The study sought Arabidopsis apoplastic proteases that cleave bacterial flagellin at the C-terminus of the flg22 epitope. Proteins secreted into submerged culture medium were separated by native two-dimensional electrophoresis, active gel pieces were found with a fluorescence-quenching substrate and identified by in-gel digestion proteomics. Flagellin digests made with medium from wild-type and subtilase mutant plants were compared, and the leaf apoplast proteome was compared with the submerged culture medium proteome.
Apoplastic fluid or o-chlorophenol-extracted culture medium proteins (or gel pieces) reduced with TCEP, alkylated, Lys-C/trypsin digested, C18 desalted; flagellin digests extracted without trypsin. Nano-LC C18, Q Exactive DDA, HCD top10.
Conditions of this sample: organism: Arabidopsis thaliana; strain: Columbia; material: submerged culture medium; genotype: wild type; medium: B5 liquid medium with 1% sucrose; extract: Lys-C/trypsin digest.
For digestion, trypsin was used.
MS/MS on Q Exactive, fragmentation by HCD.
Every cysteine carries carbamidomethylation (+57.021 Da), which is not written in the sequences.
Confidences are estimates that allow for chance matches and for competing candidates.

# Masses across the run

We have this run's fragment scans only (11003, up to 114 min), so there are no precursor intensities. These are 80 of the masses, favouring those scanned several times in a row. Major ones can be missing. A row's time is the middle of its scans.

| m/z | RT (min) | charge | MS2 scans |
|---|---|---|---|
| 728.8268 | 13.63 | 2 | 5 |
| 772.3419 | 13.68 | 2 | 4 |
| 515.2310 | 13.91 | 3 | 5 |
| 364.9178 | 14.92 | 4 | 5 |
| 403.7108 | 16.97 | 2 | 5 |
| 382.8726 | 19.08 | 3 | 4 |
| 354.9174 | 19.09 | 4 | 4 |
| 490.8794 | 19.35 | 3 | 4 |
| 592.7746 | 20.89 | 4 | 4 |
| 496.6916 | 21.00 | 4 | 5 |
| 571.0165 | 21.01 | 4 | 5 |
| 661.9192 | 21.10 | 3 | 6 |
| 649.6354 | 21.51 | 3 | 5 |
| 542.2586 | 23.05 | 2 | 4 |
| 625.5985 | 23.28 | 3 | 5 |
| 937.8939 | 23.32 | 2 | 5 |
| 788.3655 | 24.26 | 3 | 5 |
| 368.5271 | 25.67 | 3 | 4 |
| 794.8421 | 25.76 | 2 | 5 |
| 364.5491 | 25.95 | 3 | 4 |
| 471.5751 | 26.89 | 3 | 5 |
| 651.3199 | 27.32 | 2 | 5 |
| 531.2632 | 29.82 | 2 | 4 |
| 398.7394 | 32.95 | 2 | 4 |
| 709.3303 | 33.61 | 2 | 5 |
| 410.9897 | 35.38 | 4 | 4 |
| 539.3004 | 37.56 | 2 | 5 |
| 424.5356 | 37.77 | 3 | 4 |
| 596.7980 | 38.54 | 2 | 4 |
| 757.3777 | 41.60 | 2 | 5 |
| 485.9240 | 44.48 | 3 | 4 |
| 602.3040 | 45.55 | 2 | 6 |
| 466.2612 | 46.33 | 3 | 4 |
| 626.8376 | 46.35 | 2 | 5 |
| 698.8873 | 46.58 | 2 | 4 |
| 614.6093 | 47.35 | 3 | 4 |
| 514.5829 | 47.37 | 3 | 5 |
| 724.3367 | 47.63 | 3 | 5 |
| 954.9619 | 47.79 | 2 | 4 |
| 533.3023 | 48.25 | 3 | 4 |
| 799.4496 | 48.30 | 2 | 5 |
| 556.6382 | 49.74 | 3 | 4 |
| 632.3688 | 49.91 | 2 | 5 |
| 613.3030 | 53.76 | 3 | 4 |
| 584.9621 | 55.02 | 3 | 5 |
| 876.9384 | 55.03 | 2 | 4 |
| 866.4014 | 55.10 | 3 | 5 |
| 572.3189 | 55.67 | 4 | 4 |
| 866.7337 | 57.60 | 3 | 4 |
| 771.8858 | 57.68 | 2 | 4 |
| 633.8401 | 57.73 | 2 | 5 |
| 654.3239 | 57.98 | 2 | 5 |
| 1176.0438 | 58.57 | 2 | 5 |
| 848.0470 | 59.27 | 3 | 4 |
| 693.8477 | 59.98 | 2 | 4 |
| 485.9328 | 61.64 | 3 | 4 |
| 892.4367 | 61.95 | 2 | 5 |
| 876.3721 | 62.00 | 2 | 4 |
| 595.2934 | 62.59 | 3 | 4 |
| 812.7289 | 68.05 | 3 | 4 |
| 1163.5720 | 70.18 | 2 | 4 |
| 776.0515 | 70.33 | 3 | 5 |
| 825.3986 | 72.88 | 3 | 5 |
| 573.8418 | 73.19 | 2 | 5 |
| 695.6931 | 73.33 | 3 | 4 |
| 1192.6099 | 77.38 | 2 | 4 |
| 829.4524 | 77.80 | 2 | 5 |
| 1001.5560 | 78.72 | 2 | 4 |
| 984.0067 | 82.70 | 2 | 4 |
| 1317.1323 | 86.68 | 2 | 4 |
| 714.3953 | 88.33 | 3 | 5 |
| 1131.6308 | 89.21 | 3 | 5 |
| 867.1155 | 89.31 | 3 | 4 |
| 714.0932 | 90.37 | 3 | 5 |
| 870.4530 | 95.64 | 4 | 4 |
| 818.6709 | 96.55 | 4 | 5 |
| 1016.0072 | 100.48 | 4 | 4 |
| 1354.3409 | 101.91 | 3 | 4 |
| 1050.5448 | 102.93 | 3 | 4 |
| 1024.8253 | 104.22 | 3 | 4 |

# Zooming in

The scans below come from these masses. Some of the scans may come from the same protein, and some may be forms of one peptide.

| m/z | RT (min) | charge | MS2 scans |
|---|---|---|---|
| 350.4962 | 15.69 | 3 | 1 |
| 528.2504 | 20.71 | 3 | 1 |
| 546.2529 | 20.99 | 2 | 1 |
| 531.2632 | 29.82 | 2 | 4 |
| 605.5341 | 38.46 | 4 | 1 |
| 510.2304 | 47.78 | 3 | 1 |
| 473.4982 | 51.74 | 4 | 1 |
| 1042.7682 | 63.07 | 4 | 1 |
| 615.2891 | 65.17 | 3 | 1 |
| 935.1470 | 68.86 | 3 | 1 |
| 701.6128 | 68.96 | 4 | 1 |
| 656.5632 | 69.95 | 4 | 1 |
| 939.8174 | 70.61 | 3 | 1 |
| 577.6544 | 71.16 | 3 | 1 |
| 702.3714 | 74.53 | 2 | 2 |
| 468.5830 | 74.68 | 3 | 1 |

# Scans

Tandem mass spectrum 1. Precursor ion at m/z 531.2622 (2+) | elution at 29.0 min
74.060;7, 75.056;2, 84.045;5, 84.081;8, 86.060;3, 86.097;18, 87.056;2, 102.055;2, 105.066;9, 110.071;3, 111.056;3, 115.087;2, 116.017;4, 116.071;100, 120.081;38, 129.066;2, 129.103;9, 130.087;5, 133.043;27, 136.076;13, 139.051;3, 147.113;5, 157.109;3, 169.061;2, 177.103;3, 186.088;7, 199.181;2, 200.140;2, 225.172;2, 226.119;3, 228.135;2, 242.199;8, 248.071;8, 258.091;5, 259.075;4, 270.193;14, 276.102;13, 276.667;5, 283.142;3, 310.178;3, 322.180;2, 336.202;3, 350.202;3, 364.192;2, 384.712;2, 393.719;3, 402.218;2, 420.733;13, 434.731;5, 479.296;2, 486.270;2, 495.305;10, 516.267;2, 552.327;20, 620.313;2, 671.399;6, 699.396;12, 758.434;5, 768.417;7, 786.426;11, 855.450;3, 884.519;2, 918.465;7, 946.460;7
Candidate: RIPQGFSCP (99%)
From: Extensin-like protein (At4g22470, Q9SUX2, Arabidopsis thaliana)
Fragment assignments: y1 at 116.071, immonium F at 120.081, immonium C(cam) at 133.043, b5 at 552.327, immonium L/I at 86.097, b2 at 270.193, y2 at 276.102, b6 at 699.396, b7 at 786.426, b4 at 495.305, a2 at 242.199, internal SC at 248.071, a8 at 918.465, internal QG at 186.088, b7-H2O at 768.417, b8 at 946.460, a6 at 671.399, a7 at 758.434, y2-H2O at 258.091, immonium Q-NH3 at 84.045, b5^2+ at 276.667, internal PQG at 283.142, internal PQ at 226.119, b7^2+ at 393.719, b6^2+ at 350.202, b7-H2O^2+ at 384.712

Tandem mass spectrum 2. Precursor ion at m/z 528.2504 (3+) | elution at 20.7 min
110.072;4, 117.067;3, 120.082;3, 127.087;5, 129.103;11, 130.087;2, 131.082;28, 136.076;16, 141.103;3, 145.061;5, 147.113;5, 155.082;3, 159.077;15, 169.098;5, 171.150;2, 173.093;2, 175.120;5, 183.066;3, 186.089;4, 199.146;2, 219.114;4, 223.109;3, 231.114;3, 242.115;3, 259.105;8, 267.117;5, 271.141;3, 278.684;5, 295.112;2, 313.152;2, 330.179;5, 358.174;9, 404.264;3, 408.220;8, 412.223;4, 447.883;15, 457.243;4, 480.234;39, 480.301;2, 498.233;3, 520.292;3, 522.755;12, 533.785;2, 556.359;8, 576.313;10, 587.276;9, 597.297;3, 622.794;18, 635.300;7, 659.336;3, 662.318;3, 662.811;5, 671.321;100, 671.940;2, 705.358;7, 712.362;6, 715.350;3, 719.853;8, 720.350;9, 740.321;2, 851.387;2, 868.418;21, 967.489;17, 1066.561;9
Candidate: SGPPAEGGDRWGSGPR (99%)
From: Eukaryotic translation initiation factor 3 subunit A (TIF3A1, Q9LD55, Arabidopsis thaliana)
Fragment assignments: y13^2+ at 671.321, y14^3+ at 480.234, y12^2+ at 622.794, y13^3+ at 447.883, y10^2+ at 522.755, y11^2+ at 587.276, y14^2+ 13C at 720.350, y7^2+ at 408.220, y14^2+ at 719.853, b2 at 145.061, y1 at 175.120, y13-NH3^2+ at 662.811, b3 at 242.115, y6 at 659.336, a2 at 117.067, y13-H2O^2+ at 662.318
Another precursor seems to contribute: SASGNVVVYEGDRTK, charge 3, m/z 527.93; its peaks: y1 at 147.113, b2 at 159.077, y3 at 404.264, y5 at 576.313, y6 at 705.358, y7 at 868.418, y8 at 967.489, y9 at 1066.561

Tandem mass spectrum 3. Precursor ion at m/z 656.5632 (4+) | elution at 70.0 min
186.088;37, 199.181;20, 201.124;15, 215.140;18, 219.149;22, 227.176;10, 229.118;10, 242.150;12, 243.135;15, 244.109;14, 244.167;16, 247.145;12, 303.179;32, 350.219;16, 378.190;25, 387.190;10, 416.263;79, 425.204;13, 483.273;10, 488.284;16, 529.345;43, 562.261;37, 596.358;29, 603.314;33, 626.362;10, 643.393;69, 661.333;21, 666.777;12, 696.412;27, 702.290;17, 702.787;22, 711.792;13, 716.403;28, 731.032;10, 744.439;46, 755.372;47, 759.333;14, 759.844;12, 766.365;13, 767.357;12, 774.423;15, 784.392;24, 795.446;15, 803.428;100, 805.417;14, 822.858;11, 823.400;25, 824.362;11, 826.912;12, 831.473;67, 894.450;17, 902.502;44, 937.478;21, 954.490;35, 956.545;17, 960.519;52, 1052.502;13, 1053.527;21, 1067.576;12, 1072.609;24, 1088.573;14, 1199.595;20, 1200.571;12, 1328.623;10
Candidate: not identified
A peptide near this m/z would explain some peaks: FVVHLPNSCEIEFDYLVHYDK, charge 4, m/z 656.82; its peaks: b2 at 247.145, y3 at 425.204, b4 at 483.273, y4 at 562.261, b5 at 596.358, y5 at 661.333, y7 at 937.478, y8 at 1052.502, y10 at 1328.623

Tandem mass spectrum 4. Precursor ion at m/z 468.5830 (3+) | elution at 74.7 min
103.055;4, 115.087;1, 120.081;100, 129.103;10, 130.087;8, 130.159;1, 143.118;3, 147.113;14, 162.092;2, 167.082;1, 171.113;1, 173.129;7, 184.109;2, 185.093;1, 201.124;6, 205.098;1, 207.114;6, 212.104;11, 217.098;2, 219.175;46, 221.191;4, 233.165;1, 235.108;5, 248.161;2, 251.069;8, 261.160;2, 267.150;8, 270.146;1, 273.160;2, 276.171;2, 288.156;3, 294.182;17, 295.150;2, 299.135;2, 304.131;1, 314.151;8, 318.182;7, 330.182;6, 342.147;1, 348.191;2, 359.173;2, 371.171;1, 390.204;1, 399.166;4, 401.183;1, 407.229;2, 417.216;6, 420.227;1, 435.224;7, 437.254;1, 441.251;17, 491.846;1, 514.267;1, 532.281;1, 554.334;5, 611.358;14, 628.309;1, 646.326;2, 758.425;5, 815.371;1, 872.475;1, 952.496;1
Candidate: FSLSPNFGIFFK (99%)
From: Extensin-like protein (At4g22470, Q9SUX2, Arabidopsis thaliana)
Fragment assignments: immonium F at 120.081, y2 at 294.182, y3 at 441.251, y1 at 147.113, y5 at 611.358, internal PN at 212.104, y1-H2O at 129.103, y1-NH3 at 130.087, internal SL-CO at 173.129, b4 at 435.224, internal FGI at 318.182, b3-H2O at 330.182, b4-H2O at 417.216, a2 at 207.114, internal SL at 201.124, b2 at 235.108, y4 at 554.334, y6 at 758.425, internal SLS at 288.156, internal GI-CO at 143.118, b2-H2O at 217.098, internal IF at 261.160, b3 at 348.191, b6 at 646.326, y2-H2O at 276.171, internal PNF at 359.173, internal PN-CO at 184.109, internal SPN at 299.135, a4 at 407.229, internal SP-H2O at 167.082, internal SLS-H2O at 270.146, internal SP at 185.093, y8-NH3 at 952.496, b5 at 532.281, b5-H2O at 514.267, y7 at 872.475, internal GI at 171.113, internal IF-CO at 233.165, internal FG at 205.098, b6-H2O at 628.309

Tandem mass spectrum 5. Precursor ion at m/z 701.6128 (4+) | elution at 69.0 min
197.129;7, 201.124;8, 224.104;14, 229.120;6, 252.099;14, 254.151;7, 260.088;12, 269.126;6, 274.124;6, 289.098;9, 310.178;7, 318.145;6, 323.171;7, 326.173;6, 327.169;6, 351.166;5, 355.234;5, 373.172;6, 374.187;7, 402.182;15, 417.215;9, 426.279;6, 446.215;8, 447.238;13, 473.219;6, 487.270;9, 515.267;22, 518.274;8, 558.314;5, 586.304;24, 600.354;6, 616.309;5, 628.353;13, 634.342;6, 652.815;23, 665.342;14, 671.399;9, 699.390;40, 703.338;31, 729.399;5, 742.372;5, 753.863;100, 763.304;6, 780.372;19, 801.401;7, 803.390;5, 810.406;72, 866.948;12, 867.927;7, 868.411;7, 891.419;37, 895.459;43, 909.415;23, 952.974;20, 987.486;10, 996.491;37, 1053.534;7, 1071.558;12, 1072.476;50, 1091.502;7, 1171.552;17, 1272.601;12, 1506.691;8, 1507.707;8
Candidate: ICAGILAISDGLLTTGRAEPCCSIVR (99%)
From: Extensin-like protein (At4g22470, Q9SUX2, Arabidopsis thaliana)
Fragment assignments: y13^2+ at 753.863, y14^2+ at 810.406, y16^2+ at 895.459, b7 at 699.390, y18^2+ at 996.491, y7 at 891.419, y12^2+ at 703.338, y11^2+ at 652.815, b5 at 515.267, y17^2+ at 952.974, b4 at 402.182, b6 at 628.353, b11 at 1071.558, y15^2+ at 866.948, internal SDG at 260.088, y18-H2O^2+ at 987.486, internal CAG at 289.098, a5 at 487.270, internal IS at 201.124, y7^2+ at 446.215, b11-H2O at 1053.534, a4 at 374.187, y14-H2O^2+ at 801.401, y9 at 1091.502, b2 at 274.124, y5 at 634.342, a6 at 600.354, internal ISDG at 373.172, internal AGIL at 355.234
Another precursor seems to contribute: NGPVEVSFTVYEDFAHYK, charge 3, m/z 701.33; its peaks: b3 at 269.126, y2 at 310.178, y3 at 447.238, y4 at 518.274, y5 at 665.342, y6 at 780.372, y7 at 909.415, y8 at 1072.476, y9 at 1171.552, y10 at 1272.601, y12 at 1506.691

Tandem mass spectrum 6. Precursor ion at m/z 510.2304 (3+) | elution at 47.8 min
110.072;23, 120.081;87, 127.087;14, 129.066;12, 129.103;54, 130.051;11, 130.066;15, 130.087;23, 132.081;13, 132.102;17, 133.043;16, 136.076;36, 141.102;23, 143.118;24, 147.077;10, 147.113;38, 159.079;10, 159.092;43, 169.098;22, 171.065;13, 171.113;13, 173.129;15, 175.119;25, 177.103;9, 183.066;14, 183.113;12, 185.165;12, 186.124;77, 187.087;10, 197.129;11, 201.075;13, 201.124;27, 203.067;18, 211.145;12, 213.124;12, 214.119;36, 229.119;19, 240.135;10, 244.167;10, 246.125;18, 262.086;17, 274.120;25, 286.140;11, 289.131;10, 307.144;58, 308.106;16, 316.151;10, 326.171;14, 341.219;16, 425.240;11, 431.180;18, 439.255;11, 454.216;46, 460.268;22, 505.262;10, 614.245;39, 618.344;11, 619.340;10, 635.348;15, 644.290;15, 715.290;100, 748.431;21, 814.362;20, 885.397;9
Candidate: NVSDLDAVTCFCK (99%)
From: Extensin-like protein (At4g22470, Q9SUX2, Arabidopsis thaliana)
Fragment assignments: y5 at 715.290, immonium F at 120.081, a2 at 186.124, y2 at 307.144, y1-H2O at 129.103, y3 at 454.216, y4 at 614.245, y1 at 147.113, b2 at 214.119, y1-NH3 at 130.087, y6 at 814.362, internal SDLD at 431.180, immonium C(cam) at 133.043, b6 at 644.290, internal DAV at 286.140, y2-H2O at 289.131, internal SDL at 316.151, y7 at 885.397

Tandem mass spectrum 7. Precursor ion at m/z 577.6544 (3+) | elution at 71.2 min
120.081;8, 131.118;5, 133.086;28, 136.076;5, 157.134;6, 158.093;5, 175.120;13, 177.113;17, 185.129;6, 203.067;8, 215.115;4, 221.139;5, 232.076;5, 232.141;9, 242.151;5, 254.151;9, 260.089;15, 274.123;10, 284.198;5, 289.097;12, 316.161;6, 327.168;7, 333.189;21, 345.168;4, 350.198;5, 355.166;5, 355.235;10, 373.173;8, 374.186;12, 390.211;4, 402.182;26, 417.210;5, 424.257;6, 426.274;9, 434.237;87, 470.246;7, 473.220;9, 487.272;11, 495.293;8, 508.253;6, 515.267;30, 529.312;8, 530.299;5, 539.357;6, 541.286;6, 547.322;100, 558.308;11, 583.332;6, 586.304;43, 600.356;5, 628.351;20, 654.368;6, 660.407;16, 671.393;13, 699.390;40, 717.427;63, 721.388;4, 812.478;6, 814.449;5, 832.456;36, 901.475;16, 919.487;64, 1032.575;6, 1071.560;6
Against scan 5, the neutral mass is about 1072.48 Da lighter. Shared peaks include scan 5's b2, b4, b5, b6, b7 and b11.
Candidate: ICAGILAISDGLLTTGR (99%)
From: Extensin-like protein (At4g22470, Q9SUX2, Arabidopsis thaliana)
Fragment assignments: y5 at 547.322, y4 at 434.237, y9 at 919.487, y7 at 717.427, b7 at 699.390, y8 at 832.456, b5 at 515.267, b4 at 402.182, y3 at 333.189, b6 at 628.351, y9-H2O at 901.475, y6 at 660.407, internal SDG at 260.089, a7 at 671.393, y1 at 175.120, internal CAG at 289.097, a4 at 374.186, a5 at 487.272, b2 at 274.123, internal AGIL at 355.235, y2 at 232.141, internal SD at 203.067, y5-H2O at 529.312, internal ISDG at 373.173, y10 at 1032.575, b11 at 1071.560, internal LA-CO at 157.134, y3-NH3 at 316.161, b8 at 812.478, internal LA at 185.129, y4-NH3 at 417.210, a6 at 600.356, internal AGI at 242.151, internal CA at 232.076, internal GIL at 284.198, y5-NH3 at 530.299, y1-NH3 at 158.093, y8-H2O at 814.449, y2-NH3 at 215.115

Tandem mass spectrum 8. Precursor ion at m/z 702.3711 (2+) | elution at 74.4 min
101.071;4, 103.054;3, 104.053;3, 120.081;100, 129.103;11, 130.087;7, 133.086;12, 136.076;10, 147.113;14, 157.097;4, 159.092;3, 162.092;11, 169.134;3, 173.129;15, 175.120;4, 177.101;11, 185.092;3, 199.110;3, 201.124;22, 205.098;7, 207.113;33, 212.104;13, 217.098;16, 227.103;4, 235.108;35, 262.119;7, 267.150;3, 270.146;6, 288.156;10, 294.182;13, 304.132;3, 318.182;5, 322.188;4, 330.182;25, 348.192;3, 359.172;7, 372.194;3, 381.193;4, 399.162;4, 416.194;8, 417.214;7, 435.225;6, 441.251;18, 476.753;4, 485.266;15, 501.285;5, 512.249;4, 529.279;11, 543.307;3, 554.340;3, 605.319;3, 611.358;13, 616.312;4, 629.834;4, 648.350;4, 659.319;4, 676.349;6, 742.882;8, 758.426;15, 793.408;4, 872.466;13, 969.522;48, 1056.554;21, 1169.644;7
The same neutral mass as scan 4, in a different charge state and at about the same time. Recurring here: scan 4's b4, y1, y2, y3, y4, y5, y6 and y7.
Candidate: FSLSPNFGIFFK (99%)
From: Extensin-like protein (At4g22470, Q9SUX2, Arabidopsis thaliana)
Fragment assignments: immonium F at 120.081, y8 at 969.522, b2 at 235.108, a2 at 207.113, b3-H2O at 330.182, internal SL at 201.124, y9 at 1056.554, y3 at 441.251, b2-H2O at 217.098, y8^2+ at 485.266, internal SL-CO at 173.129, y6 at 758.426, y1 at 147.113, internal PN at 212.104, y5 at 611.358, y2 at 294.182, y7 at 872.466, y1-H2O at 129.103, internal PNFGI at 529.279, internal FG-CO at 177.101, internal SLS at 288.156, internal PNFG at 416.194, y1-NH3 at 130.087, internal NF at 262.119, internal PNF at 359.172, b4-H2O at 417.214, y10 at 1169.644, internal FG at 205.098, internal SLS-H2O at 270.146, internal PNFGIF at 676.349, b4 at 435.225, internal FGI at 318.182, internal SP-CO at 157.097, y8-NH3^2+ at 476.753, y4 at 554.340, internal SP at 185.092, b3 at 348.192

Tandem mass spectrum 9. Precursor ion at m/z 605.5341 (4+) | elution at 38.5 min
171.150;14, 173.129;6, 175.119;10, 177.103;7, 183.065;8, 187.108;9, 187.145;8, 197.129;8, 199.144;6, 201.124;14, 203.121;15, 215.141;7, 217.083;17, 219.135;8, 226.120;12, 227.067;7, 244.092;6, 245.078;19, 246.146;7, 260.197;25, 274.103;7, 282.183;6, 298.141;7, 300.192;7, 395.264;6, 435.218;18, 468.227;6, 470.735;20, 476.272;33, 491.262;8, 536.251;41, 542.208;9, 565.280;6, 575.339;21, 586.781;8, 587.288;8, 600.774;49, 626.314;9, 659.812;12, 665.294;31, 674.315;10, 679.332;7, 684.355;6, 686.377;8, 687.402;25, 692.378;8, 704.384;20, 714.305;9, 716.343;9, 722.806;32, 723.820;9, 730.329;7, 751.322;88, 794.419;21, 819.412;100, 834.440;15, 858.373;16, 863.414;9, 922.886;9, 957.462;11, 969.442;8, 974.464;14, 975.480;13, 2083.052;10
Candidate: RRSENPEAMEEDGVDEVSEIK (99%)
From: Cell division control protein 48 homolog A (CDC48A, P54609, Arabidopsis thaliana)
Fragment assignments: y7 at 819.412, b13^2+ at 751.322, b10^2+ at 600.774, b9^2+ at 536.251, y4 at 476.272, b12^2+ at 722.806, b11^2+ at 665.294, y2 at 260.197, y5 at 575.339, b8^2+ at 470.735, y6 at 704.384, internal ED at 245.078, b7^2+ at 435.218, internal SE at 217.083, b15^2+ at 858.373, y9 at 975.480, internal VS at 187.108, b16^2+ at 922.886, b12-NH3^2+ at 714.305, y6-H2O at 686.377, internal ED-H2O at 227.067, internal PEA at 298.141, internal EN at 244.092

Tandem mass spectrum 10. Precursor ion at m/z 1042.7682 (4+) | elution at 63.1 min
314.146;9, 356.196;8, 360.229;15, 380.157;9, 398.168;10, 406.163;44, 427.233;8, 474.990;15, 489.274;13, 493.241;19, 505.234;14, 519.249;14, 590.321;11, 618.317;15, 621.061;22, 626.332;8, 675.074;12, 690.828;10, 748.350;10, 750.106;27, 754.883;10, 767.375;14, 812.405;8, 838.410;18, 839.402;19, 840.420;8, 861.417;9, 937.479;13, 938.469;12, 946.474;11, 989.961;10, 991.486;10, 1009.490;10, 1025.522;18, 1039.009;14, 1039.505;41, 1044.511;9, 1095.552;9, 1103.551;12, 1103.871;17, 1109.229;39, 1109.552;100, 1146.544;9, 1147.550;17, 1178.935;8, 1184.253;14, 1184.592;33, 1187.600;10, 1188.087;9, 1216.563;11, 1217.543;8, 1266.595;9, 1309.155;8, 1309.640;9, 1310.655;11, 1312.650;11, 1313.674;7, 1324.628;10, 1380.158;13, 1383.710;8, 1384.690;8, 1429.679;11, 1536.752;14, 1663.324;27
Candidate: IVFEEPQPGVTIVNLTHTDVPEEDRYGNATVVENTER (90%)
From: Aha1 domain-containing protein (MEC18.18, Q9LHL7, Arabidopsis thaliana)
Fragment assignments: internal FEE at 406.163, y18^2+ at 1039.505, y30^3+ at 1109.229, y32^3+ 13C at 1184.592, y30^2+ at 1663.324, y20^2+ at 1147.550, b3 at 360.229, b5 at 618.317, y27^2+ at 1536.752, y32^3+ at 1184.253, internal VFEE at 505.234, y4 at 519.249, y24^2+ at 1380.158, b4 at 489.274, y25^2+ at 1429.679, a5 at 590.321, y17^2+ at 989.961, y13^2+ at 754.883, y22^2+ at 1266.595, y14^2+ at 812.405

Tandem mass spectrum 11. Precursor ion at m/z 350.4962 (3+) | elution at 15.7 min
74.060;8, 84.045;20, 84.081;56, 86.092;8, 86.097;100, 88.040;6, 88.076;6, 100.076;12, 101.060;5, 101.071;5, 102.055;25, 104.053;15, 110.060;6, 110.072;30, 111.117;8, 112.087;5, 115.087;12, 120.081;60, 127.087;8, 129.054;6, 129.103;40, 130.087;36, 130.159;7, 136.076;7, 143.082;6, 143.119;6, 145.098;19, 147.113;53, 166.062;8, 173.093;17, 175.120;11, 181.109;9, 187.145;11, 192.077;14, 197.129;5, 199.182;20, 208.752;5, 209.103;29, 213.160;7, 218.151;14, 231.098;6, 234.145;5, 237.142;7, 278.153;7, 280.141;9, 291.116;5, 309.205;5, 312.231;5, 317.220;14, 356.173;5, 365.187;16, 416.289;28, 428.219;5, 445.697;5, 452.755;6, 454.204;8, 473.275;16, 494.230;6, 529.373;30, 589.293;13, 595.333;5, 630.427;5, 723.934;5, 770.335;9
Candidate: AAHFEESMK (99%)
From: Cell division control protein 48 homolog A (CDC48A, P54609, Arabidopsis thaliana) (or a close relative)
Fragment assignments: immonium F at 120.081, immonium K-NH3 at 84.081, y1 at 147.113, y1-H2O at 129.103, y1-NH3 at 130.087, immonium H at 110.072, immonium E at 102.055, immonium E-H2O at 84.045, y3 at 365.187, immonium M at 104.053, a2 at 115.087, y6 at 770.335, b3 at 280.141, y7^2+ at 454.204, y1^2+ at 74.060, y2 at 278.153, y4 at 494.230, b2 at 143.082, internal AHF at 356.173

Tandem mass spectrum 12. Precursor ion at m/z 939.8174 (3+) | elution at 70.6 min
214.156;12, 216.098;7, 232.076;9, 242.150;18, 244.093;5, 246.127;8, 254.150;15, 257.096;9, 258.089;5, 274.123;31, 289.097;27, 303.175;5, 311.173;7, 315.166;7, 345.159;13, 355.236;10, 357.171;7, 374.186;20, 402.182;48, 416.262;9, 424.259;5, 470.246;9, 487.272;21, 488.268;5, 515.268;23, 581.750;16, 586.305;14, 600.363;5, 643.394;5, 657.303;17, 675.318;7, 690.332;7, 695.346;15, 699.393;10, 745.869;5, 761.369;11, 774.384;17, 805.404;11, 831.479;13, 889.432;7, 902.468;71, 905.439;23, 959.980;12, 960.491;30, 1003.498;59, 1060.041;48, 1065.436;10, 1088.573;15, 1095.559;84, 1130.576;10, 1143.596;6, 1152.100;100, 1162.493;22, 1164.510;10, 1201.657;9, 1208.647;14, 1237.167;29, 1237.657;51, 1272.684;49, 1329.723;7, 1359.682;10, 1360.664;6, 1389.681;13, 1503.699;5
Compared with scan 7, this peptide measures about 1086.49 Da heavier. Recurring here: that scan's b2, b4, b5 and b7.
Candidate: ICAGILAISDGLLTTGRAEPCCSIIR (90%)
From: Extensin-like protein (At4g22470, Q9SUX2, Arabidopsis thaliana)
Fragment assignments: y21^2+ at 1152.100, y20^2+ at 1095.559, y16^2+ at 902.468, y18^2+ at 1003.498, y24^2+ at 1272.684, b4 at 402.182, y19^2+ at 1060.041, b2 at 274.123, y23^2+ at 1237.167, internal CAG at 289.097, y7 at 905.439, b5 at 515.268, a5 at 487.272, a4 at 374.186, internal AGI at 242.150, y22^2+ at 1208.647, b3 at 345.159, y17^2+ at 959.980, b7 at 699.393, internal AGIL at 355.236, internal CA at 232.076, a2 at 246.127, y21-NH3^2+ at 1143.596, y13-NH3 at 1503.699

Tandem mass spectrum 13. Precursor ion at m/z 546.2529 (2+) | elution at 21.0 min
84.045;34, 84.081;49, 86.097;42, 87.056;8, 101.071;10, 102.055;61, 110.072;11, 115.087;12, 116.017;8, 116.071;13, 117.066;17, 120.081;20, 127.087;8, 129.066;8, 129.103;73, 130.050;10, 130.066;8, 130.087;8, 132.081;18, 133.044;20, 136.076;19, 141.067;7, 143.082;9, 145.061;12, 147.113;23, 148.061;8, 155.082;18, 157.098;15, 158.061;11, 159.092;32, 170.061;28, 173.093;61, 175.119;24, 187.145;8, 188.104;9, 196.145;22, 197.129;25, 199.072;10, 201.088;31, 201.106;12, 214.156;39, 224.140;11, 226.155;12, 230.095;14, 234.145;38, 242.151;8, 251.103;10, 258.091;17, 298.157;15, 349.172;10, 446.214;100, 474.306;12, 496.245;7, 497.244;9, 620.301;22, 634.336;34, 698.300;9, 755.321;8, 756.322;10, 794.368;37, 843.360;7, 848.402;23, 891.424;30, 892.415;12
Against scan 5, this peptide measures about 1711.93 Da lighter. The peaks in common include scan 5's y5, y7 and y7^2+.
Candidate: AEPCCSIVR (99%)
From: Extensin-like protein (At4g22470, Q9SUX2, Arabidopsis thaliana)
Fragment assignments: y7^2+ at 446.214, a2 at 173.093, immonium E at 102.055, immonium L/I at 86.097, y6 at 794.368, y5 at 634.336, immonium E-H2O at 84.045, b2 at 201.088, y7 at 891.424, y1 at 175.119, immonium C(cam) at 133.044, y4 at 474.306

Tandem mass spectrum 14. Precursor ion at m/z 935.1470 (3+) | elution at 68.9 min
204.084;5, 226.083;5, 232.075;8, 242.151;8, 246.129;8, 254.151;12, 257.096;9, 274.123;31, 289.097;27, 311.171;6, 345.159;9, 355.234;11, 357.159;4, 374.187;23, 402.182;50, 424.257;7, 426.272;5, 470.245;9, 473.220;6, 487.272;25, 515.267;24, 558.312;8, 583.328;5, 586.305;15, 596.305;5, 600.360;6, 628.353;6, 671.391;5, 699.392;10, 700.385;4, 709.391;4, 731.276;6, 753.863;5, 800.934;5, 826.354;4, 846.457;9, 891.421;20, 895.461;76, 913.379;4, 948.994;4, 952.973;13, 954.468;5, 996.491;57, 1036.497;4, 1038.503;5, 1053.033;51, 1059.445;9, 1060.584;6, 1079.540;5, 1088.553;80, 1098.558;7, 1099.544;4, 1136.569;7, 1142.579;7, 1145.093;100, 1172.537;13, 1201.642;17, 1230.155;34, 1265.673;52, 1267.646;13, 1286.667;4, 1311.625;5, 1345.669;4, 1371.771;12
Same neutral mass as scan 5, at another charge and at about the same time. Shared peaks include that scan's b5, b6, b7, y7, y13^2+, y16^2+, y17^2+ and y18^2+.
Candidate: ICAGILAISDGLLTTGRAEPCCSIVR (90%)
From: Extensin-like protein (At4g22470, Q9SUX2, Arabidopsis thaliana)
Fragment assignments: y21^2+ at 1145.093, y20^2+ at 1088.553, y16^2+ at 895.461, y18^2+ at 996.491, y24^2+ at 1265.673, y19^2+ at 1053.033, b4 at 402.182, y23^2+ at 1230.155, b2 at 274.123, internal CAG at 289.097, a5 at 487.272, b5 at 515.267, a4 at 374.187, y7 at 891.421, y22^2+ at 1201.642, y17^2+ at 952.973, internal AGIL at 355.234, b7 at 699.392, b3 at 345.159, internal CA at 232.075, internal AGI at 242.151, a2 at 246.129, a6 at 600.360, b6 at 628.353, y13^2+ at 753.863, y20-H2O^2+ at 1079.540, a7 at 671.391, y25^2+ at 1345.669
Another precursor seems to contribute: NGHDYGSISQIWVSPSDGPQENPTITIHLFGSASK, charge 4, m/z 935.70; its peaks: y6 at 596.305, y7 at 709.391, b7 at 731.276, y8 at 846.457, y10 at 1060.584, b11 at 1172.537, y13 at 1371.771

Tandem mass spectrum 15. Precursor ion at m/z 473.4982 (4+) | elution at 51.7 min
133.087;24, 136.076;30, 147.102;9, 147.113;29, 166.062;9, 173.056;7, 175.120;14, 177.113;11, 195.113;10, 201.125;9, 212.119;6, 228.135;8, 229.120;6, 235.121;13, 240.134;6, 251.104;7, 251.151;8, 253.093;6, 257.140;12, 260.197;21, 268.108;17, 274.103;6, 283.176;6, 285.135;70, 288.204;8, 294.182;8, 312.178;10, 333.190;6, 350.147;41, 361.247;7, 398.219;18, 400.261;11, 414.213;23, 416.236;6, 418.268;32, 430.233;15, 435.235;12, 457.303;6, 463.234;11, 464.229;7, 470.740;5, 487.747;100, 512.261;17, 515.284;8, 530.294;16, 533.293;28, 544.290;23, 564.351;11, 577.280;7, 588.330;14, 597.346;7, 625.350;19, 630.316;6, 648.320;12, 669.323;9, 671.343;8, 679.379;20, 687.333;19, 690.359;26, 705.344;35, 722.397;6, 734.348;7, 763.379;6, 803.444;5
Candidate: FHLNIPHDIVGDDGTLK (99%)
From: Proline-rich protein 2 (PRP2, Q9SKP9, Arabidopsis thaliana)
Fragment assignments: b8^2+ at 487.747, b2 at 285.135, internal PHD at 350.147, y7 at 705.344, y4 at 418.268, y1 at 147.113, y5 at 533.293, y13^2+ at 690.359, b9^2+ at 544.290, y2 at 260.197, b5 at 625.350, y7-H2O at 687.333, b3 at 398.219, b4 at 512.261, b7^2+ at 430.233, internal PH at 235.121, a2 at 257.140, y6 at 648.320, y4-H2O at 400.261, internal IPHD at 463.234, y4-NH3^2+ at 201.125, y5-H2O at 515.284, internal HL at 251.151, b12-NH3^2+ at 671.343, internal LN at 228.135, y3 at 361.247, internal GD at 173.056, internal HD at 253.093, y6-H2O at 630.316, b6 at 722.397, internal DGT at 274.103, internal DI at 229.120

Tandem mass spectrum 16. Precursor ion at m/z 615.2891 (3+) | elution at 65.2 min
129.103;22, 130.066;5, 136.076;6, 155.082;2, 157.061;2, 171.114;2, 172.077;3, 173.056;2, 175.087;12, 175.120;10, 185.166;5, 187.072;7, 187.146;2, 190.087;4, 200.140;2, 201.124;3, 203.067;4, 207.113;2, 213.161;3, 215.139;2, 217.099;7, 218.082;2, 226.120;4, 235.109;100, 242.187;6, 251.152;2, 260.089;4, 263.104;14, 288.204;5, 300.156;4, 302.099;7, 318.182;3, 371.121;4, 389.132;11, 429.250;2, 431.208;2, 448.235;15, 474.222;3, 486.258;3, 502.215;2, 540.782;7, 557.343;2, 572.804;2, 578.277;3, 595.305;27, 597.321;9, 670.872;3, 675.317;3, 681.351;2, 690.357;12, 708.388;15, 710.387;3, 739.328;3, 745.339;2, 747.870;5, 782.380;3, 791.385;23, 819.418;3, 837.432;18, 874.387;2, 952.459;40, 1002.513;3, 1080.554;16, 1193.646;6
Candidate: DFSDGELKDELFCIR (99%)
From: Ran-binding protein 1 homolog b (RANBP1B, Q8RWG8, Arabidopsis thaliana) (or a close relative)
Fragment assignments: a2 at 235.109, y7 at 952.459, y4 at 595.305, y13^2+ at 791.385, y6 at 837.432, y8 at 1080.554, y3 at 448.235, y5 at 708.388, b2 at 263.104, y11^2+ at 690.357, internal SDGE at 389.132, y1 at 175.120, y9^2+ at 597.321, internal GE at 187.072, internal DGE at 302.099, y8^2+ at 540.782, y9 at 1193.646, internal LK at 242.187, y12^2+ at 747.870, y2 at 288.204, internal SD at 203.067, internal GEL at 300.156, internal SDG at 260.089, y4-NH3 at 578.277, y6-H2O at 819.418, internal ELKD at 486.258, y13-H2O^2+ at 782.380, y3-NH3 at 431.208, internal DG at 173.056, y11-H2O^2+ at 681.351

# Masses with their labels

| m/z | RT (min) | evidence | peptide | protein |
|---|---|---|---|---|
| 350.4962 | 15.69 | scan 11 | AAHFEESMK | CDC48A (or a close relative) |
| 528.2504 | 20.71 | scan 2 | SGPPAEGGDRWGSGPR | TIF3A1 |
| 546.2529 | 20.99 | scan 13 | AEPCCSIVR | Extensin-like protein (Q9SUX2) |
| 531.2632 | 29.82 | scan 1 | RIPQGFSCP | Extensin-like protein (Q9SUX2) |
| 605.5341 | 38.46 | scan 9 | RRSENPEAMEEDGVDEVSEIK | CDC48A |
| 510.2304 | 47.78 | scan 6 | NVSDLDAVTCFCK | Extensin-like protein (Q9SUX2) |
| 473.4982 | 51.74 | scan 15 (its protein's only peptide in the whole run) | FHLNIPHDIVGDDGTLK | PRP2 (rests on one peptide) |
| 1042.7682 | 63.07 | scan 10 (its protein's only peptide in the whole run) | IVFEEPQPGVTIVNLTHTDVPEEDRYGNATVVENTER | MEC18.18 (rests on one peptide) |
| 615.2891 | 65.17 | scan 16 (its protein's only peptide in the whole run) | DFSDGELKDELFCIR | RANBP1B (or a close relative) (rests on one peptide) |
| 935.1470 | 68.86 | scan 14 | ICAGILAISDGLLTTGRAEPCCSIVR | Extensin-like protein (Q9SUX2) |
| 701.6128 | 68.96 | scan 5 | ICAGILAISDGLLTTGRAEPCCSIVR | Extensin-like protein (Q9SUX2) |
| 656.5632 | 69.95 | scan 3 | unassigned | - |
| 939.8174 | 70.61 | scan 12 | ICAGILAISDGLLTTGRAEPCCSIIR | Extensin-like protein (Q9SUX2) |
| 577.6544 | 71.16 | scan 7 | ICAGILAISDGLLTTGR | Extensin-like protein (Q9SUX2) |
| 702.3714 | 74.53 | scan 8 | FSLSPNFGIFFK | Extensin-like protein (Q9SUX2) |
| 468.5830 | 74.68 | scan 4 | FSLSPNFGIFFK | Extensin-like protein (Q9SUX2) |

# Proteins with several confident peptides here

- Scans 1, 4, 5, 6, 7, 8, 12, 13 and 14: 7 peptides of Extensin-like protein (At4g22470, Q9SUX2, Arabidopsis thaliana). These scans cover residues 189-227, 234-245, 250-258 and 310-335 of its 379 residues.
- Scans 9 and 11: 2 peptides of Cell division control protein 48 homolog A (CDC48A, P54609, Arabidopsis thaliana). These scans cover residues 716-745 of its 809 residues. 1 of the peptides could also come from a close relative.